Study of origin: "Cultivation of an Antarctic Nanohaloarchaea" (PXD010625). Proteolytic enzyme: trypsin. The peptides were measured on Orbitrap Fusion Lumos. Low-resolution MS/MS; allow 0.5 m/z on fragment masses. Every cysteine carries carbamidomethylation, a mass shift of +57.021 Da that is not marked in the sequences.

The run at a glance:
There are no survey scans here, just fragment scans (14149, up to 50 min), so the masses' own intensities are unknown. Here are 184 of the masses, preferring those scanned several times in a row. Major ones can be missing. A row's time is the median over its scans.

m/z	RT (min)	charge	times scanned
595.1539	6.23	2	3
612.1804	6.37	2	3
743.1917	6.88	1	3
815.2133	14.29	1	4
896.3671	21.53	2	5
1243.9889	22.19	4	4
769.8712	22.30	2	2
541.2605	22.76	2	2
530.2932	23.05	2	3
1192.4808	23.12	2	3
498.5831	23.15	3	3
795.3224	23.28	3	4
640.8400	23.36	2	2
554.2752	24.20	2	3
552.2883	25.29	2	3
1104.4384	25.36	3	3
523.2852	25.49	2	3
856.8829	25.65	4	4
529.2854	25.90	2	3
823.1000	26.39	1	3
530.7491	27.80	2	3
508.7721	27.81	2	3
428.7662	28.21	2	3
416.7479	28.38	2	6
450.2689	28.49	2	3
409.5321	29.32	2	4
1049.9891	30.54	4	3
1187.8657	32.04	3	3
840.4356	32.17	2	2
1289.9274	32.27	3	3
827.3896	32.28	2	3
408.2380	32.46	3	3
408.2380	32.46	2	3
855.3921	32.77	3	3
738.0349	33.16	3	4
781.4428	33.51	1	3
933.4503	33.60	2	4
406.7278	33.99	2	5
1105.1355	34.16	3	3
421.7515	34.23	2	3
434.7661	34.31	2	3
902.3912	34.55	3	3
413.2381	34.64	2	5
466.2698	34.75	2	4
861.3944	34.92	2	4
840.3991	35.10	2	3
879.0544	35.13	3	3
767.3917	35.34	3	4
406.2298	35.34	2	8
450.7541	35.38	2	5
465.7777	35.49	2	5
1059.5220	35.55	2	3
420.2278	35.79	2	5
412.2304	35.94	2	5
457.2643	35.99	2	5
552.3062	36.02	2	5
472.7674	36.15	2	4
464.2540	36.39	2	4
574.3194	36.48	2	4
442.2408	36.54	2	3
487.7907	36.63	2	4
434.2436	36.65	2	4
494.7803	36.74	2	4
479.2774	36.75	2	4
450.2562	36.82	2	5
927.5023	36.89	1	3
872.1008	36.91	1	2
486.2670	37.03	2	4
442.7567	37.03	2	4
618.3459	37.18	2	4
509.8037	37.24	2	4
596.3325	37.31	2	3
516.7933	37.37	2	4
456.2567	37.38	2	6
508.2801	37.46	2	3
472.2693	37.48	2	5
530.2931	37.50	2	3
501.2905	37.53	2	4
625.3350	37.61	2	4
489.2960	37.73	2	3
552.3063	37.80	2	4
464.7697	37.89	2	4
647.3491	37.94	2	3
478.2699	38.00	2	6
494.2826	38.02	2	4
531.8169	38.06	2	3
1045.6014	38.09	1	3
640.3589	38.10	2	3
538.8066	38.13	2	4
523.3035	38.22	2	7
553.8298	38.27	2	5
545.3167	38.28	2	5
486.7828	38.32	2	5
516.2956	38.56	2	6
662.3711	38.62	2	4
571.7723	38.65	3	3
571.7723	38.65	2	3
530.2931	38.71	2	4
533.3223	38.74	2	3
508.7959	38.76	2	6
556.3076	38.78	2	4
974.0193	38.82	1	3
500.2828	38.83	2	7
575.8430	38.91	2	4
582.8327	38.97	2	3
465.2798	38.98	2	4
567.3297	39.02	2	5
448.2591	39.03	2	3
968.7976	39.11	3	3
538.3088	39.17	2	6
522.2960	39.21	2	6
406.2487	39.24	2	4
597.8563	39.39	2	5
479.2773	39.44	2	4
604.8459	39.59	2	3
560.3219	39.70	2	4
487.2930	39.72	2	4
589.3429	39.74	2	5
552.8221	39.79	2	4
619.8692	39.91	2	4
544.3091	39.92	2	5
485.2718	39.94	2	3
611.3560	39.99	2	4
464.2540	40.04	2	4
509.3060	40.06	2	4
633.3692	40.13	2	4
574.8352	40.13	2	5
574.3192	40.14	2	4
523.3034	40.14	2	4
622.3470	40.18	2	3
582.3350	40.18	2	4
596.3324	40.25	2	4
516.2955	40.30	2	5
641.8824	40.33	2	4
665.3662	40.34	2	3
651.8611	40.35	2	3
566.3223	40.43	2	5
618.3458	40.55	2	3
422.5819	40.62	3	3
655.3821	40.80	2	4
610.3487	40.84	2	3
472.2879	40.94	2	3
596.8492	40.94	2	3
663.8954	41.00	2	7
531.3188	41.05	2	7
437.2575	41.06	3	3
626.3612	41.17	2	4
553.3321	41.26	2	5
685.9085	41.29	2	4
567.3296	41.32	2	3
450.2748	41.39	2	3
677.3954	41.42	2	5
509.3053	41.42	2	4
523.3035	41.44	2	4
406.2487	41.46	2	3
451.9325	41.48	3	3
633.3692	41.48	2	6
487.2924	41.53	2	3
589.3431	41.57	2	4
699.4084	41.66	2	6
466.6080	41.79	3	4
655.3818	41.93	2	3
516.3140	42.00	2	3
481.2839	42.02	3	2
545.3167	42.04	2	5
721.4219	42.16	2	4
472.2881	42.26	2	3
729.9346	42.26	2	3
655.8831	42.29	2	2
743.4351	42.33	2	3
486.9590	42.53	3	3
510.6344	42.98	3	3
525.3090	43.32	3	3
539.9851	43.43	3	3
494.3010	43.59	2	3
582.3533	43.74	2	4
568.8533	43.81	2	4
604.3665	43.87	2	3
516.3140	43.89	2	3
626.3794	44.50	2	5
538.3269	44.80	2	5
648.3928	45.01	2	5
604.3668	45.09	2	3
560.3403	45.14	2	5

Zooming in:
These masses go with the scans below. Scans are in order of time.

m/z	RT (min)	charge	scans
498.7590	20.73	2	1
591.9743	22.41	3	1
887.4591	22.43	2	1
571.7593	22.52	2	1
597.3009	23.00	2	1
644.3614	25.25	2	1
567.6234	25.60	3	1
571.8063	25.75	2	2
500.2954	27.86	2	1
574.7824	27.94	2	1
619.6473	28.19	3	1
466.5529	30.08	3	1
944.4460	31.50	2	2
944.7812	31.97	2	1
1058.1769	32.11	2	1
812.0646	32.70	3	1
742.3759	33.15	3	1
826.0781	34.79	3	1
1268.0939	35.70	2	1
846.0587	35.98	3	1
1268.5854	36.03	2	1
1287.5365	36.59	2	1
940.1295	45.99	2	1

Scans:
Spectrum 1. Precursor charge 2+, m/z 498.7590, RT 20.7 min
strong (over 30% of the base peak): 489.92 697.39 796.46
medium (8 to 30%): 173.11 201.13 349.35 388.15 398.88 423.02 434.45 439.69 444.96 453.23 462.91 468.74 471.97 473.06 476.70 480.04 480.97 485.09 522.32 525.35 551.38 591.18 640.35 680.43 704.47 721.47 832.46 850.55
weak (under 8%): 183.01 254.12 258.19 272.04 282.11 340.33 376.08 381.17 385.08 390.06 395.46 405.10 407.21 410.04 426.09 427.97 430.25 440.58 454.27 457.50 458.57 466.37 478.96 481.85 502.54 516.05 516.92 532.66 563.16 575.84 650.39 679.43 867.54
Proposed sequence: EAVGDHLQK
Match confidence: 99%
Ion assignments: y3 = 388.15, y4 = 525.35, y5 = 640.35, y6 = 697.39, y6(2+) = 349.35, y7 = 796.46, y7(2+) = 398.88, y8 = 867.54, y8(2+) = 434.45, b2 = 201.13, y2-17 = 258.19, y6-18 = 679.43, b2-18 = 183.01, b3-18 = 282.11, b6-18 = 591.18, b8-18 = 832.46, a2 = 173.11, b8 or y8-17 = 850.55, parent-18(2+) = 489.92

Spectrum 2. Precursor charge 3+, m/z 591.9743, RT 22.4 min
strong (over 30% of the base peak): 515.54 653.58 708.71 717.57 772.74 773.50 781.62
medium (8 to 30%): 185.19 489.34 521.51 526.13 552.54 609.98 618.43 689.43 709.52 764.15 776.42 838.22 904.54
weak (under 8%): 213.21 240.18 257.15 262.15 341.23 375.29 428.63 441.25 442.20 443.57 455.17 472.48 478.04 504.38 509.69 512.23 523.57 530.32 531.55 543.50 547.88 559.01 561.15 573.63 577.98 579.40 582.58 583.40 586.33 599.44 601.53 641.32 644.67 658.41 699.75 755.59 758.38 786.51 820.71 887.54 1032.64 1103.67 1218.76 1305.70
Proposed sequence: VIQQSDAKQSAENISR
Match confidence: 99%
Ion assignments: y2 = 262.15, y3 = 375.29, y4 = 489.34, y5 = 618.43, y6 = 689.43, y7 = 776.42, y8 = 904.54, y9 = 1032.64, y10 = 1103.67, y10(2+) = 552.54, y11 = 1218.76, y11(2+) = 609.98, y12 = 1305.70, y12(2+) = 653.58, y13(2+) = 717.57, y14(2+) = 781.62, y14(3+) = 521.51, y15(2+) = 838.22, b2 = 213.21, b3 = 341.23, y7-18 = 758.38, a2 = 185.19

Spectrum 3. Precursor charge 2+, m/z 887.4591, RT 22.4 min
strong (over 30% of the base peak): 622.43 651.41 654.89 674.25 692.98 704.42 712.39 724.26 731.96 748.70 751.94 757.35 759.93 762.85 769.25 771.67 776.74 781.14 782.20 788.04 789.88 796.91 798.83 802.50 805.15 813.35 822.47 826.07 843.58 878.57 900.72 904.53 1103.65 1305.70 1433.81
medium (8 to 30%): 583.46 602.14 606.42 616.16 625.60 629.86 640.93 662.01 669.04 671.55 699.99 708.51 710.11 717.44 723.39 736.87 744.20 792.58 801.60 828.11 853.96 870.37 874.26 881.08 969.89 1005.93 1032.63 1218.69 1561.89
Same neutral mass as scan 2, in a different charge state and at about the same time. Shared peaks include scan 2's y8, y9, y10, y11, y12 and y13(2+).
Proposed sequence: VIQQSDAKQSAENISR
Match confidence: 99%
Ion assignments: y8 = 904.53, y9 = 1032.63, y10 = 1103.65, y11 = 1218.69, y12 = 1305.70, y13 = 1433.81, y13(2+) = 717.44, y14 = 1561.89, b6 = 671.55, b8 = 870.37, parent-18(2+) = 878.57

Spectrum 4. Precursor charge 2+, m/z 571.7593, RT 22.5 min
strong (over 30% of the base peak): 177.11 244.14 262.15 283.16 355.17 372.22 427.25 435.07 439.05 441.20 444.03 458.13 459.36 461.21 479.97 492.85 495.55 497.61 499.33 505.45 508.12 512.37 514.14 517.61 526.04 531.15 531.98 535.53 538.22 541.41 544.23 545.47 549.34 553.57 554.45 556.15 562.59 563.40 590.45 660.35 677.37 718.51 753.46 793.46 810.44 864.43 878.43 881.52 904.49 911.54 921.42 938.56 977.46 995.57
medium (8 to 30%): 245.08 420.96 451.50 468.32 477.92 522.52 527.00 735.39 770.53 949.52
Proposed sequence: GFQKEYQQD
Match confidence: 99%
Ion assignments: y2 = 262.15, y6 = 810.44, y7 = 938.56, b5 = 590.45, b6 = 753.46, b7 = 881.52, b6-18 = 735.39, a2 = 177.11

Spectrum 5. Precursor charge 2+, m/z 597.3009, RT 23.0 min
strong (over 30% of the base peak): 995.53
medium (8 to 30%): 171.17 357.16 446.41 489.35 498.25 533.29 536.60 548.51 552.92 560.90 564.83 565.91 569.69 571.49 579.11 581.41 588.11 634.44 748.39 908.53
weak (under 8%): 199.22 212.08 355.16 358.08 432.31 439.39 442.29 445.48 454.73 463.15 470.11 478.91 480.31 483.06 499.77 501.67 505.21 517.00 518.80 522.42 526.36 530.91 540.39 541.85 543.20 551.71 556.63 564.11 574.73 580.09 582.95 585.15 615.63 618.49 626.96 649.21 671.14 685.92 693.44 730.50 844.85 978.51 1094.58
Proposed sequence: VVSCNTTGLSR
Match confidence: 99%
Ion assignments: y4 = 432.31, y5 = 533.29, y6 = 634.44, y7 = 748.39, y8 = 908.53, y9 = 995.53, y9(2+) = 498.25, y10 = 1094.58, b2 = 199.22, b4 = 446.41, y7-18 = 730.50, y9-17 = 978.51, y9-18(2+) = 489.35, b5-17 = 543.20, a2 = 171.17, parent-18(2+) = 588.11

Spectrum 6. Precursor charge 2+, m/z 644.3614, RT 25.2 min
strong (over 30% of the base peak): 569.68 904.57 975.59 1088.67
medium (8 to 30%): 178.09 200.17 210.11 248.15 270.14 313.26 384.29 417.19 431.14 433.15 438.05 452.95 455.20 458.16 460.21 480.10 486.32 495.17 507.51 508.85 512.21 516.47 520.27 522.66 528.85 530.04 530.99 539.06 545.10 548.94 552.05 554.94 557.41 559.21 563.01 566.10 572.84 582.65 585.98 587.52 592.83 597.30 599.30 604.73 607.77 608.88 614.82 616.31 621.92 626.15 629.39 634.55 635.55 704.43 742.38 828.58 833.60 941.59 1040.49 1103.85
Proposed sequence: AKIAAEEDIVTK
Match confidence: 99%
Ion assignments: y2 = 248.15, y6 = 704.43, y7 = 833.60, y8 = 904.57, y8(2+) = 452.95, y9 = 975.59, y10 = 1088.67, y10(2+) = 545.10, y11(2+) = 608.88, b2 = 200.17, b3 = 313.26, b4 = 384.29, b8 = 828.58, b9 = 941.59, y5-18 = 557.41, parent-18(2+) = 635.55

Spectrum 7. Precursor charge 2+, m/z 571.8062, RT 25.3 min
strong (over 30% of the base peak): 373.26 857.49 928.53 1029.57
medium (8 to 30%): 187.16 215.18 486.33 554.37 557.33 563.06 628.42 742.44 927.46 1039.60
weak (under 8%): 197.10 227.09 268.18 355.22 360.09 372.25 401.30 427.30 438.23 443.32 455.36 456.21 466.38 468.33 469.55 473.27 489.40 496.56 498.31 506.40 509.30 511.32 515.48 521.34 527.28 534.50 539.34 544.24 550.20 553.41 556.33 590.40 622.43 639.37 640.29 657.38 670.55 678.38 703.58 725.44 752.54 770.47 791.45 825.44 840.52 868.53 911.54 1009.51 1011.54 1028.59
Proposed sequence: LTADNAALPEK
Match confidence: 99%
Ion assignments: y3 = 373.26, y4 = 486.33, y5 = 557.33, y6 = 628.42, y7 = 742.44, y8 = 857.49, y9 = 928.53, y10 = 1029.57, b2 = 215.18, b4 = 401.30, b7 = 657.38, b8 = 770.47, y3-18 = 355.22, y4-18 = 468.33, y5-18 = 539.34, y7-17 = 725.44, y8-17 = 840.52, y9-17 = 911.54, y10-18 = 1011.54, b2-18 = 197.10, b3-18 = 268.18, b5-17 = 498.31, b7-18 = 639.37, b7-17 = 640.29, a2 = 187.16, parent-18(2+) = 563.06

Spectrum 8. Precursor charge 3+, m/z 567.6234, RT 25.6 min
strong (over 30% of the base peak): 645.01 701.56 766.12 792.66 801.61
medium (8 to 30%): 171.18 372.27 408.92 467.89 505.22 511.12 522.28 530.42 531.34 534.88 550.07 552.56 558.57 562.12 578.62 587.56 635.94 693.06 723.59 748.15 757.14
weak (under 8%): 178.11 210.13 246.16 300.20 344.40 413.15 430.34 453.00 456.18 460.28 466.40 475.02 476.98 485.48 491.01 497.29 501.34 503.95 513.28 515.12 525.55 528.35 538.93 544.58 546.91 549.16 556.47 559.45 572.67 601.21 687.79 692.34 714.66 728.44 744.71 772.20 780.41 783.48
Proposed sequence: VAELDLEDERREAR
Match confidence: 99%
Ion assignments: y2 = 246.16, y6(2+) = 408.92, y7(2+) = 466.40, y9(2+) = 587.56, y10(2+) = 645.01, y11(2+) = 701.56, y12(2+) = 766.12, y12(3+) = 511.12, y13(2+) = 801.61, y13(3+) = 534.88, b2 = 171.18, b3 = 300.20, b4 = 413.15, b5 = 528.35, b12(2+) = 728.44, y4-18 = 513.28, y10-18(2+) = 635.94, y13-18(2+) = 792.66

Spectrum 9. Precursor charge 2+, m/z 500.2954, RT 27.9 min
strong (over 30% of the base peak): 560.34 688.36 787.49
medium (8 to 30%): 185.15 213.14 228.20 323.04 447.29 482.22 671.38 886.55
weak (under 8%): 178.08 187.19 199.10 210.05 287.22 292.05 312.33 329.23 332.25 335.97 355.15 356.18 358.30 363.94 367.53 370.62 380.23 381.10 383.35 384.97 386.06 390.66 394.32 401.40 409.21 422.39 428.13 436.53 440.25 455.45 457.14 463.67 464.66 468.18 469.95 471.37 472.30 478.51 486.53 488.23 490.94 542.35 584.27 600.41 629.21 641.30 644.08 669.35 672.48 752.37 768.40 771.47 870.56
Proposed sequence: LVVQIDNAK
Match confidence: 95%
Ion assignments: y3 = 332.25, y4 = 447.29, y5 = 560.34, y6 = 688.36, y7 = 787.49, y8 = 886.55, b2 = 213.14, b3 = 312.33, b4 = 440.25, y5-18 = 542.35, y6-17 = 671.38, b4-18 = 422.39, a2 = 185.15, y6-17 isotope = 672.48

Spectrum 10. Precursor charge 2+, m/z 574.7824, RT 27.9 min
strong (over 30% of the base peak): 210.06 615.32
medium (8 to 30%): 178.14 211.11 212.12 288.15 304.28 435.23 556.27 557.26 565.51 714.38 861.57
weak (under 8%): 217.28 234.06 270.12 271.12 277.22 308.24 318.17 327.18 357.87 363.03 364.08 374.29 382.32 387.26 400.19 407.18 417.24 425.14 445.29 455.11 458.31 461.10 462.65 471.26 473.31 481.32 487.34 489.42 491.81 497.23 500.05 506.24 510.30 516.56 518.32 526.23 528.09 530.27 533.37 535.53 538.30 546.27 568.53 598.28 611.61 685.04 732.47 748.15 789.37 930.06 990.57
Proposed sequence: ASEFVPVDER
Match confidence: 99%
Ion assignments: y2 = 304.28, y4 = 518.32, y5 = 615.32, y5(2+) = 308.24, y6 = 714.38, y7 = 861.57, y8 = 990.57, b3 = 288.15, b4 = 435.23, y5-17 = 598.28, b3-18 = 270.12, b4-18 = 417.24, a4 = 407.18, parent-18(2+) = 565.51

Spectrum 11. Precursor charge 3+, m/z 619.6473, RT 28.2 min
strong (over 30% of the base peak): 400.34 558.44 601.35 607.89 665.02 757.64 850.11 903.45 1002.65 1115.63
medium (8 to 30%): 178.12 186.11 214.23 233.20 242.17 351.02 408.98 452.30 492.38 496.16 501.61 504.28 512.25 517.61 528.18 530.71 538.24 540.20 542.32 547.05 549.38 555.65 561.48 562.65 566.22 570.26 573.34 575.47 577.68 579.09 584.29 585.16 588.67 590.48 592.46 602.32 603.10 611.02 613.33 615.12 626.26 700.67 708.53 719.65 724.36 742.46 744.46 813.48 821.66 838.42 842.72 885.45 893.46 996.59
Proposed sequence: ASGQNANVIVCEVDPRK
Match confidence: 99%
Ion assignments: y3 = 400.34, y7 = 903.45, y7(2+) = 452.30, y8 = 1002.65, y9 = 1115.63, y9(2+) = 558.44, y10(2+) = 607.89, y11(2+) = 665.02, y12(2+) = 700.67, y13(2+) = 757.64, y14(2+) = 821.66, y15(2+) = 850.11, y16(2+) = 893.46, b8 = 742.46, y7-18 = 885.45, b6-17 = 512.25, b7-17 = 626.26, b8-18 = 724.36

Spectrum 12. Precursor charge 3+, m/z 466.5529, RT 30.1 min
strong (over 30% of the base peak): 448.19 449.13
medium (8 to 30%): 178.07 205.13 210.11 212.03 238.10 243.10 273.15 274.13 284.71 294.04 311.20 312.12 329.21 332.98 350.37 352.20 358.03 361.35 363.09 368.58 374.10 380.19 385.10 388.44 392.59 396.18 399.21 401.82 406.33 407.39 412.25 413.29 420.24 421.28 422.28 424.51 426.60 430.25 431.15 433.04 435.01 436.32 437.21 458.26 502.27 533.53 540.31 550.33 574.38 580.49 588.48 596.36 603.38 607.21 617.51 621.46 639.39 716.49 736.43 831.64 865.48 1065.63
Proposed sequence: FGQSLEDALGHSH
Match confidence: 99%
Ion assignments: y2 = 243.10, y3 = 380.19, y4 = 437.21, y5 = 550.33, y6(2+) = 311.20, y7 = 736.43, y8 = 865.48, y10 = 1065.63, y10(2+) = 533.53, b2 = 205.13, b4 = 420.24

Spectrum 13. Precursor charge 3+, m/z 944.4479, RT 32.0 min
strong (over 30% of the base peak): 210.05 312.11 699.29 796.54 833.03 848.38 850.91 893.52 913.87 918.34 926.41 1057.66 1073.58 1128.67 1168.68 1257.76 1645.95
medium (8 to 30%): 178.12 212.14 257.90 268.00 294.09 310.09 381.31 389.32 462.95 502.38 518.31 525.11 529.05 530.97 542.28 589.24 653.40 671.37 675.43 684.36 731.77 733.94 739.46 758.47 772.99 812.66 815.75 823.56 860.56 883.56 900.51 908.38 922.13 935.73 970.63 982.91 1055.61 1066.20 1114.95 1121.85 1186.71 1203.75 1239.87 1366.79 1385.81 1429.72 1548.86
Proposed sequence: QQATIESGEEIPYQEASSSGATSVSFK
Match confidence: 99%
Ion assignments: y3 = 381.31, y7 = 739.46, y8 = 796.54, y9 = 883.56, y10 = 970.63, y11 = 1057.66, y12 = 1128.67, y13 = 1257.76, y14 = 1385.81, y15 = 1548.86, y16 = 1645.95, y16(2+) = 823.56, b5 = 542.28, b6 = 671.37, b7 = 758.47, b10 = 1073.58, b11 = 1186.71, y18-18(2+) = 935.73, b6-18 = 653.40, b10-18 = 1055.61, b11-18 = 1168.68

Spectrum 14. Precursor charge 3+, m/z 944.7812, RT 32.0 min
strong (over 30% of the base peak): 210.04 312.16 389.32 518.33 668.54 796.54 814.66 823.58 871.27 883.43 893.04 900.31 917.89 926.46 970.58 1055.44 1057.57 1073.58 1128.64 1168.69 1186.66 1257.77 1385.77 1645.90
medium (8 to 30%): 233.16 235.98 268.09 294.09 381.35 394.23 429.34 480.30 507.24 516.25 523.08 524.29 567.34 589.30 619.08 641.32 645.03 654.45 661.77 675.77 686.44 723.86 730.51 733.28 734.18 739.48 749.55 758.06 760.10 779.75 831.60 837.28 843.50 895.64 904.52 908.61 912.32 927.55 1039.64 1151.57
Proposed sequence: QQATIESGEEIPYQEASSSGATSVSFK with an M+1 precursor
Match confidence: 99%
Ion assignments: y3 = 381.35, y4 = 480.30, y5 = 567.34, y6 = 668.54, y7 = 739.48, y8 = 796.54, y9 = 883.43, y10 = 970.58, y11 = 1057.57, y12 = 1128.64, y13 = 1257.77, y14 = 1385.77, y16 = 1645.90, y16(2+) = 823.58, b4 = 429.34, b10 = 1073.58, b11 = 1186.66, b13(2+) = 723.86, y11-18 = 1039.64, b5-18 = 524.29, b6-17 = 654.45, b11-18 = 1168.69, b15-18(2+) = 843.50, a7 = 730.51

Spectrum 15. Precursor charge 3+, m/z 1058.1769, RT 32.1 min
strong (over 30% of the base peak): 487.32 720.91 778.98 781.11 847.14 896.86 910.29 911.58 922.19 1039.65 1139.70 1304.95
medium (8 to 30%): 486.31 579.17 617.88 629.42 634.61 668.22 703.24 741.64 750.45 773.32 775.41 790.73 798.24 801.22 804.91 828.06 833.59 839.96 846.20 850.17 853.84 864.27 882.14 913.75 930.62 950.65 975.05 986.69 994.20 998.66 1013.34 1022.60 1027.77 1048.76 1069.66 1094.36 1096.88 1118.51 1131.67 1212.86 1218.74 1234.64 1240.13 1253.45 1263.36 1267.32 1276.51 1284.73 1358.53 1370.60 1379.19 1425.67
Proposed sequence: none found

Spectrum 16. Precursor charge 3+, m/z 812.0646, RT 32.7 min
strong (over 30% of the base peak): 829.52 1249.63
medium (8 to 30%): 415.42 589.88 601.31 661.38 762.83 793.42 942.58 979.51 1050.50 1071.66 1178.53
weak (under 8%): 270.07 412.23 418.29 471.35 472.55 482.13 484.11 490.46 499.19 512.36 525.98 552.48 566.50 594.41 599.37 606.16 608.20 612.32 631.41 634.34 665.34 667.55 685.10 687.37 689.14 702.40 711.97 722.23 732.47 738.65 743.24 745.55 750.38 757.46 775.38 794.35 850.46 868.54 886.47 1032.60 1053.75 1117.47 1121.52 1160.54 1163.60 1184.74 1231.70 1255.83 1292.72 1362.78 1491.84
Proposed sequence: GAAPSGASTGEYEAIELPANESIAK with an M+1 precursor
Match confidence: 99%
Ion assignments: y4 = 418.29, y6 = 661.38, y7 = 732.47, y8 = 829.52, y8(2+) = 415.42, y9 = 942.58, y10 = 1071.66, y11 = 1184.74, y12 = 1255.83, b7 = 512.36, b8 = 599.37, b10 = 757.46, b11 = 886.47, b13 = 1178.53, b13(2+) = 589.88, b14 = 1249.63, b15 = 1362.78, b16 = 1491.84, b11-18 = 868.54, b13-18 = 1160.54

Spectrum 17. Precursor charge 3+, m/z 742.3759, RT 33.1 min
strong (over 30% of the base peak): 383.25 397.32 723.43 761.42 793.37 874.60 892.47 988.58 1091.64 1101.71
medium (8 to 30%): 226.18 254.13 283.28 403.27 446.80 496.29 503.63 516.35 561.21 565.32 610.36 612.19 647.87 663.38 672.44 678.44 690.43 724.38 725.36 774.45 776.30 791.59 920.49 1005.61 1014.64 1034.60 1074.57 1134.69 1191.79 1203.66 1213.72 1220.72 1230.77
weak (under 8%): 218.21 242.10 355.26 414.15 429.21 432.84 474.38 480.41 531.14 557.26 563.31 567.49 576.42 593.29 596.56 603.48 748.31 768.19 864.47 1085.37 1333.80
Proposed sequence: LGEHNIEVLEGNEQFINAAK
Match confidence: 98%
Ion assignments: y2 = 218.21, y4 = 403.27, y5 = 516.35, y6 = 663.38, y7 = 791.59, y8 = 920.49, y9 = 1034.60, y10 = 1091.64, y11 = 1220.72, y12 = 1333.80, b7 = 793.37, b7(2+) = 397.32, b8 = 892.47, b8(2+) = 446.80, b9 = 1005.61, b9(2+) = 503.63, b10 = 1134.69, b11(2+) = 596.56, y7-17 = 774.45, y10-17 = 1074.57, b7-17 = 776.30, b9-17 = 988.58, a8 = 864.47

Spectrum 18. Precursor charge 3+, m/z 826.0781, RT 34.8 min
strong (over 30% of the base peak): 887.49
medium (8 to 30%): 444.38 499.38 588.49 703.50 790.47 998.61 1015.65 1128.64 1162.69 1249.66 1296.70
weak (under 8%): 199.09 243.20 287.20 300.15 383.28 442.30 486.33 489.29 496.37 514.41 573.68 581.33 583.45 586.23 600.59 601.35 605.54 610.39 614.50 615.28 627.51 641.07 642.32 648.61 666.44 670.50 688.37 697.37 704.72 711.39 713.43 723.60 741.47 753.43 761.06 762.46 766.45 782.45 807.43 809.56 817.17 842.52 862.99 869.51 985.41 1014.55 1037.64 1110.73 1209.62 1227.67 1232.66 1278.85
Proposed sequence: IETGLLNTGDNVSFQPSDVGGEVK
Match confidence: 99%
Ion assignments: y5 = 489.29, y6 = 588.49, y7 = 703.50, y8 = 790.47, y9 = 887.49, y9(2+) = 444.38, y10 = 1015.65, y11 = 1162.69, y12 = 1249.66, b2 = 243.20, b5 = 514.41, b6 = 627.51, b7 = 741.47, b8 = 842.52, b10 = 1014.55, b11 = 1128.64, b12 = 1227.67, b12(2+) = 614.50, y9-18 = 869.51, y10-17 = 998.61, y12-17 = 1232.66, b4-18 = 383.28, b5-18 = 496.37, b13-18 = 1296.70, a5 = 486.33

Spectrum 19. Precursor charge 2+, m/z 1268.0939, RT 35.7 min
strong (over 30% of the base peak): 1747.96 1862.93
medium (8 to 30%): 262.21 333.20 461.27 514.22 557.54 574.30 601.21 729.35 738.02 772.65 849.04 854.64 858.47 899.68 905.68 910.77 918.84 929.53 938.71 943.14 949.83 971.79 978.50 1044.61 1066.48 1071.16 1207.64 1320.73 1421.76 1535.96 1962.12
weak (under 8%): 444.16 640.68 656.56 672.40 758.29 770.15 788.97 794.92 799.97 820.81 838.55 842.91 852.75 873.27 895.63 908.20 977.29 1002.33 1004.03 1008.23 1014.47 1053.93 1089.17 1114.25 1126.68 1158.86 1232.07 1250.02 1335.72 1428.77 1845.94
Proposed sequence: NFAQLVDPDNTIYDAEGASPNGAR
Match confidence: 99%
Ion assignments: y5 = 514.22, y6 = 601.21, y7 = 672.40, y8 = 729.35, y9 = 858.47, y10 = 929.53, y11 = 1044.61, y12 = 1207.64, y13 = 1320.73, y14 = 1421.76, y15 = 1535.96, y17 = 1747.96, y18 = 1862.93, y19 = 1962.12, b2 = 262.21, b3 = 333.20, b4 = 461.27, b5 = 574.30, b4-17 = 444.16, b6-17 = 656.56

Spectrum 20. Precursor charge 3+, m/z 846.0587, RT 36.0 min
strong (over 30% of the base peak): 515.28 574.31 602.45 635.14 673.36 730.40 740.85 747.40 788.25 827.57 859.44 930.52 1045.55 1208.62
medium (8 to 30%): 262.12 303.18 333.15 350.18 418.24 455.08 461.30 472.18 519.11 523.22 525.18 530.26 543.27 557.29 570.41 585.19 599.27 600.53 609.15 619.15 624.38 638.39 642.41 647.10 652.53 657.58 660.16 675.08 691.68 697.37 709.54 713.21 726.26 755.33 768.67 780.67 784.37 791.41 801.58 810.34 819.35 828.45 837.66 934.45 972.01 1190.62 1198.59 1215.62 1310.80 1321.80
Compared with scan 19, this peptide measures about 0.98 Da heavier. Recurring here: that scan's b2, b3, b4 and b5.
Proposed sequence: NFAQLVDPDNTIYDAEGASPN(deam)GAR
Match confidence: 95%
Ion assignments: y3 = 303.18, y4 = 418.24, y5 = 515.28, y6 = 602.45, y7 = 673.36, y8 = 730.40, y9 = 859.44, y10 = 930.52, y11 = 1045.55, y12 = 1208.62, y13 = 1321.80, b2 = 262.12, b3 = 333.15, b4 = 461.30, b5 = 574.31, b11 = 1215.62, y13-18(2+) = 652.53, b5-17 = 557.29, b11-17 = 1198.59

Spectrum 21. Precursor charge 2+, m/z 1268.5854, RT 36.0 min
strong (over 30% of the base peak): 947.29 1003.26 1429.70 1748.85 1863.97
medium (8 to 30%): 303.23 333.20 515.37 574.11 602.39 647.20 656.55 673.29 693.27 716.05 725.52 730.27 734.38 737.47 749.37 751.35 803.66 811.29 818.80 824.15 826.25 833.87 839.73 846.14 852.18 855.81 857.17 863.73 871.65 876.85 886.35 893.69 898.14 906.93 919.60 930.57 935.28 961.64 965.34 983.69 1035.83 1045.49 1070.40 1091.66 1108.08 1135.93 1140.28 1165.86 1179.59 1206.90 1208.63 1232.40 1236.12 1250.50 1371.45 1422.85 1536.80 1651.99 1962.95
The same neutral mass as scan 20, in a different charge state and at about the same time. Recurring here: that scan's b3, y3, y5, y6, y10, y11 and y12.
Proposed sequence: NFAQLVDPDNTIYDAEGASPN(deam)GAR
Match confidence: 98%
Ion assignments: y3 = 303.23, y5 = 515.37, y6 = 602.39, y10 = 930.57, y11 = 1045.49, y12 = 1208.63, y14 = 1422.85, y15 = 1536.80, y17 = 1748.85, y19 = 1962.95, b3 = 333.20, y7 or b6 = 673.29, y18 or b17 = 1863.97

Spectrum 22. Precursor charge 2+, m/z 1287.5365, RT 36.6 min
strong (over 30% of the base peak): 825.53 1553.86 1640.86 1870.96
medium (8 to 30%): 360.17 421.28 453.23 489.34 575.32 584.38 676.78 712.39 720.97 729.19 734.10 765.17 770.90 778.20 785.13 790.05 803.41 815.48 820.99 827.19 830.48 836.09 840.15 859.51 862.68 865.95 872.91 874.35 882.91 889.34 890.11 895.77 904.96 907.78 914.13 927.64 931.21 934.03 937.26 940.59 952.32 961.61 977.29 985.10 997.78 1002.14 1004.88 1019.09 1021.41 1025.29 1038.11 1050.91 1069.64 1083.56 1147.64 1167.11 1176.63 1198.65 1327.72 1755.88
Proposed sequence: (ac)-STEESQDDSPEEEEDLQYFVR
Match confidence: 99%
Ion assignments: y3 = 421.28, y4 = 584.38, y5 = 712.39, y6 = 825.53, y7 = 940.59, y8 = 1069.64, y9 = 1198.65, y10 = 1327.72, y11(2+) = 729.19, y12 = 1553.86, y13 = 1640.86, y13(2+) = 820.99, y14 = 1755.88, y15 = 1870.96, b3 = 360.17, b4 = 489.34, b9 = 1021.41

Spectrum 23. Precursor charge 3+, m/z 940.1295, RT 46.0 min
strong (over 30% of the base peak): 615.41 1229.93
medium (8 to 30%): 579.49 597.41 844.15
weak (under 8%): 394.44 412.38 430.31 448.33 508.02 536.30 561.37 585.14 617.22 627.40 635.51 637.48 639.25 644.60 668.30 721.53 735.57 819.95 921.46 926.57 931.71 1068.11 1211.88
Proposed sequence: no peptide assigned

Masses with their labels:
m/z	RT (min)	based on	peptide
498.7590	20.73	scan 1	EAVGDHLQK
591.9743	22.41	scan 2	VIQQSDAKQSAENISR
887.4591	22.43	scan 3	VIQQSDAKQSAENISR
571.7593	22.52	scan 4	GFQKEYQQD
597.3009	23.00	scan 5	VVSCNTTGLSR
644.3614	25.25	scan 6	AKIAAEEDIVTK
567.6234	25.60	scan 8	VAELDLEDERREAR
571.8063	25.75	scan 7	LTADNAALPEK
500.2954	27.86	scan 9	LVVQIDNAK
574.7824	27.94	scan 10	ASEFVPVDER
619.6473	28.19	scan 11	ASGQNANVIVCEVDPRK
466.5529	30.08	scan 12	FGQSLEDALGHSH
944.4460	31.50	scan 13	QQATIESGEEIPYQEASSSGATSVSFK
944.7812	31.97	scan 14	QQATIESGEEIPYQEASSSGATSVSFK with an M+1 precursor
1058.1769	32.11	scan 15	unlabelled
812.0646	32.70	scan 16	GAAPSGASTGEYEAIELPANESIAK with an M+1 precursor
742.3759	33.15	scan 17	LGEHNIEVLEGNEQFINAAK
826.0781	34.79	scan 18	IETGLLNTGDNVSFQPSDVGGEVK
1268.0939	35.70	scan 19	NFAQLVDPDNTIYDAEGASPNGAR
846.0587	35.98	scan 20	NFAQLVDPDNTIYDAEGASPN(deam)GAR
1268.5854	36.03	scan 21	NFAQLVDPDNTIYDAEGASPN(deam)GAR
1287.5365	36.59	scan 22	(ac)-STEESQDDSPEEEEDLQYFVR
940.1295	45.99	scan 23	unlabelled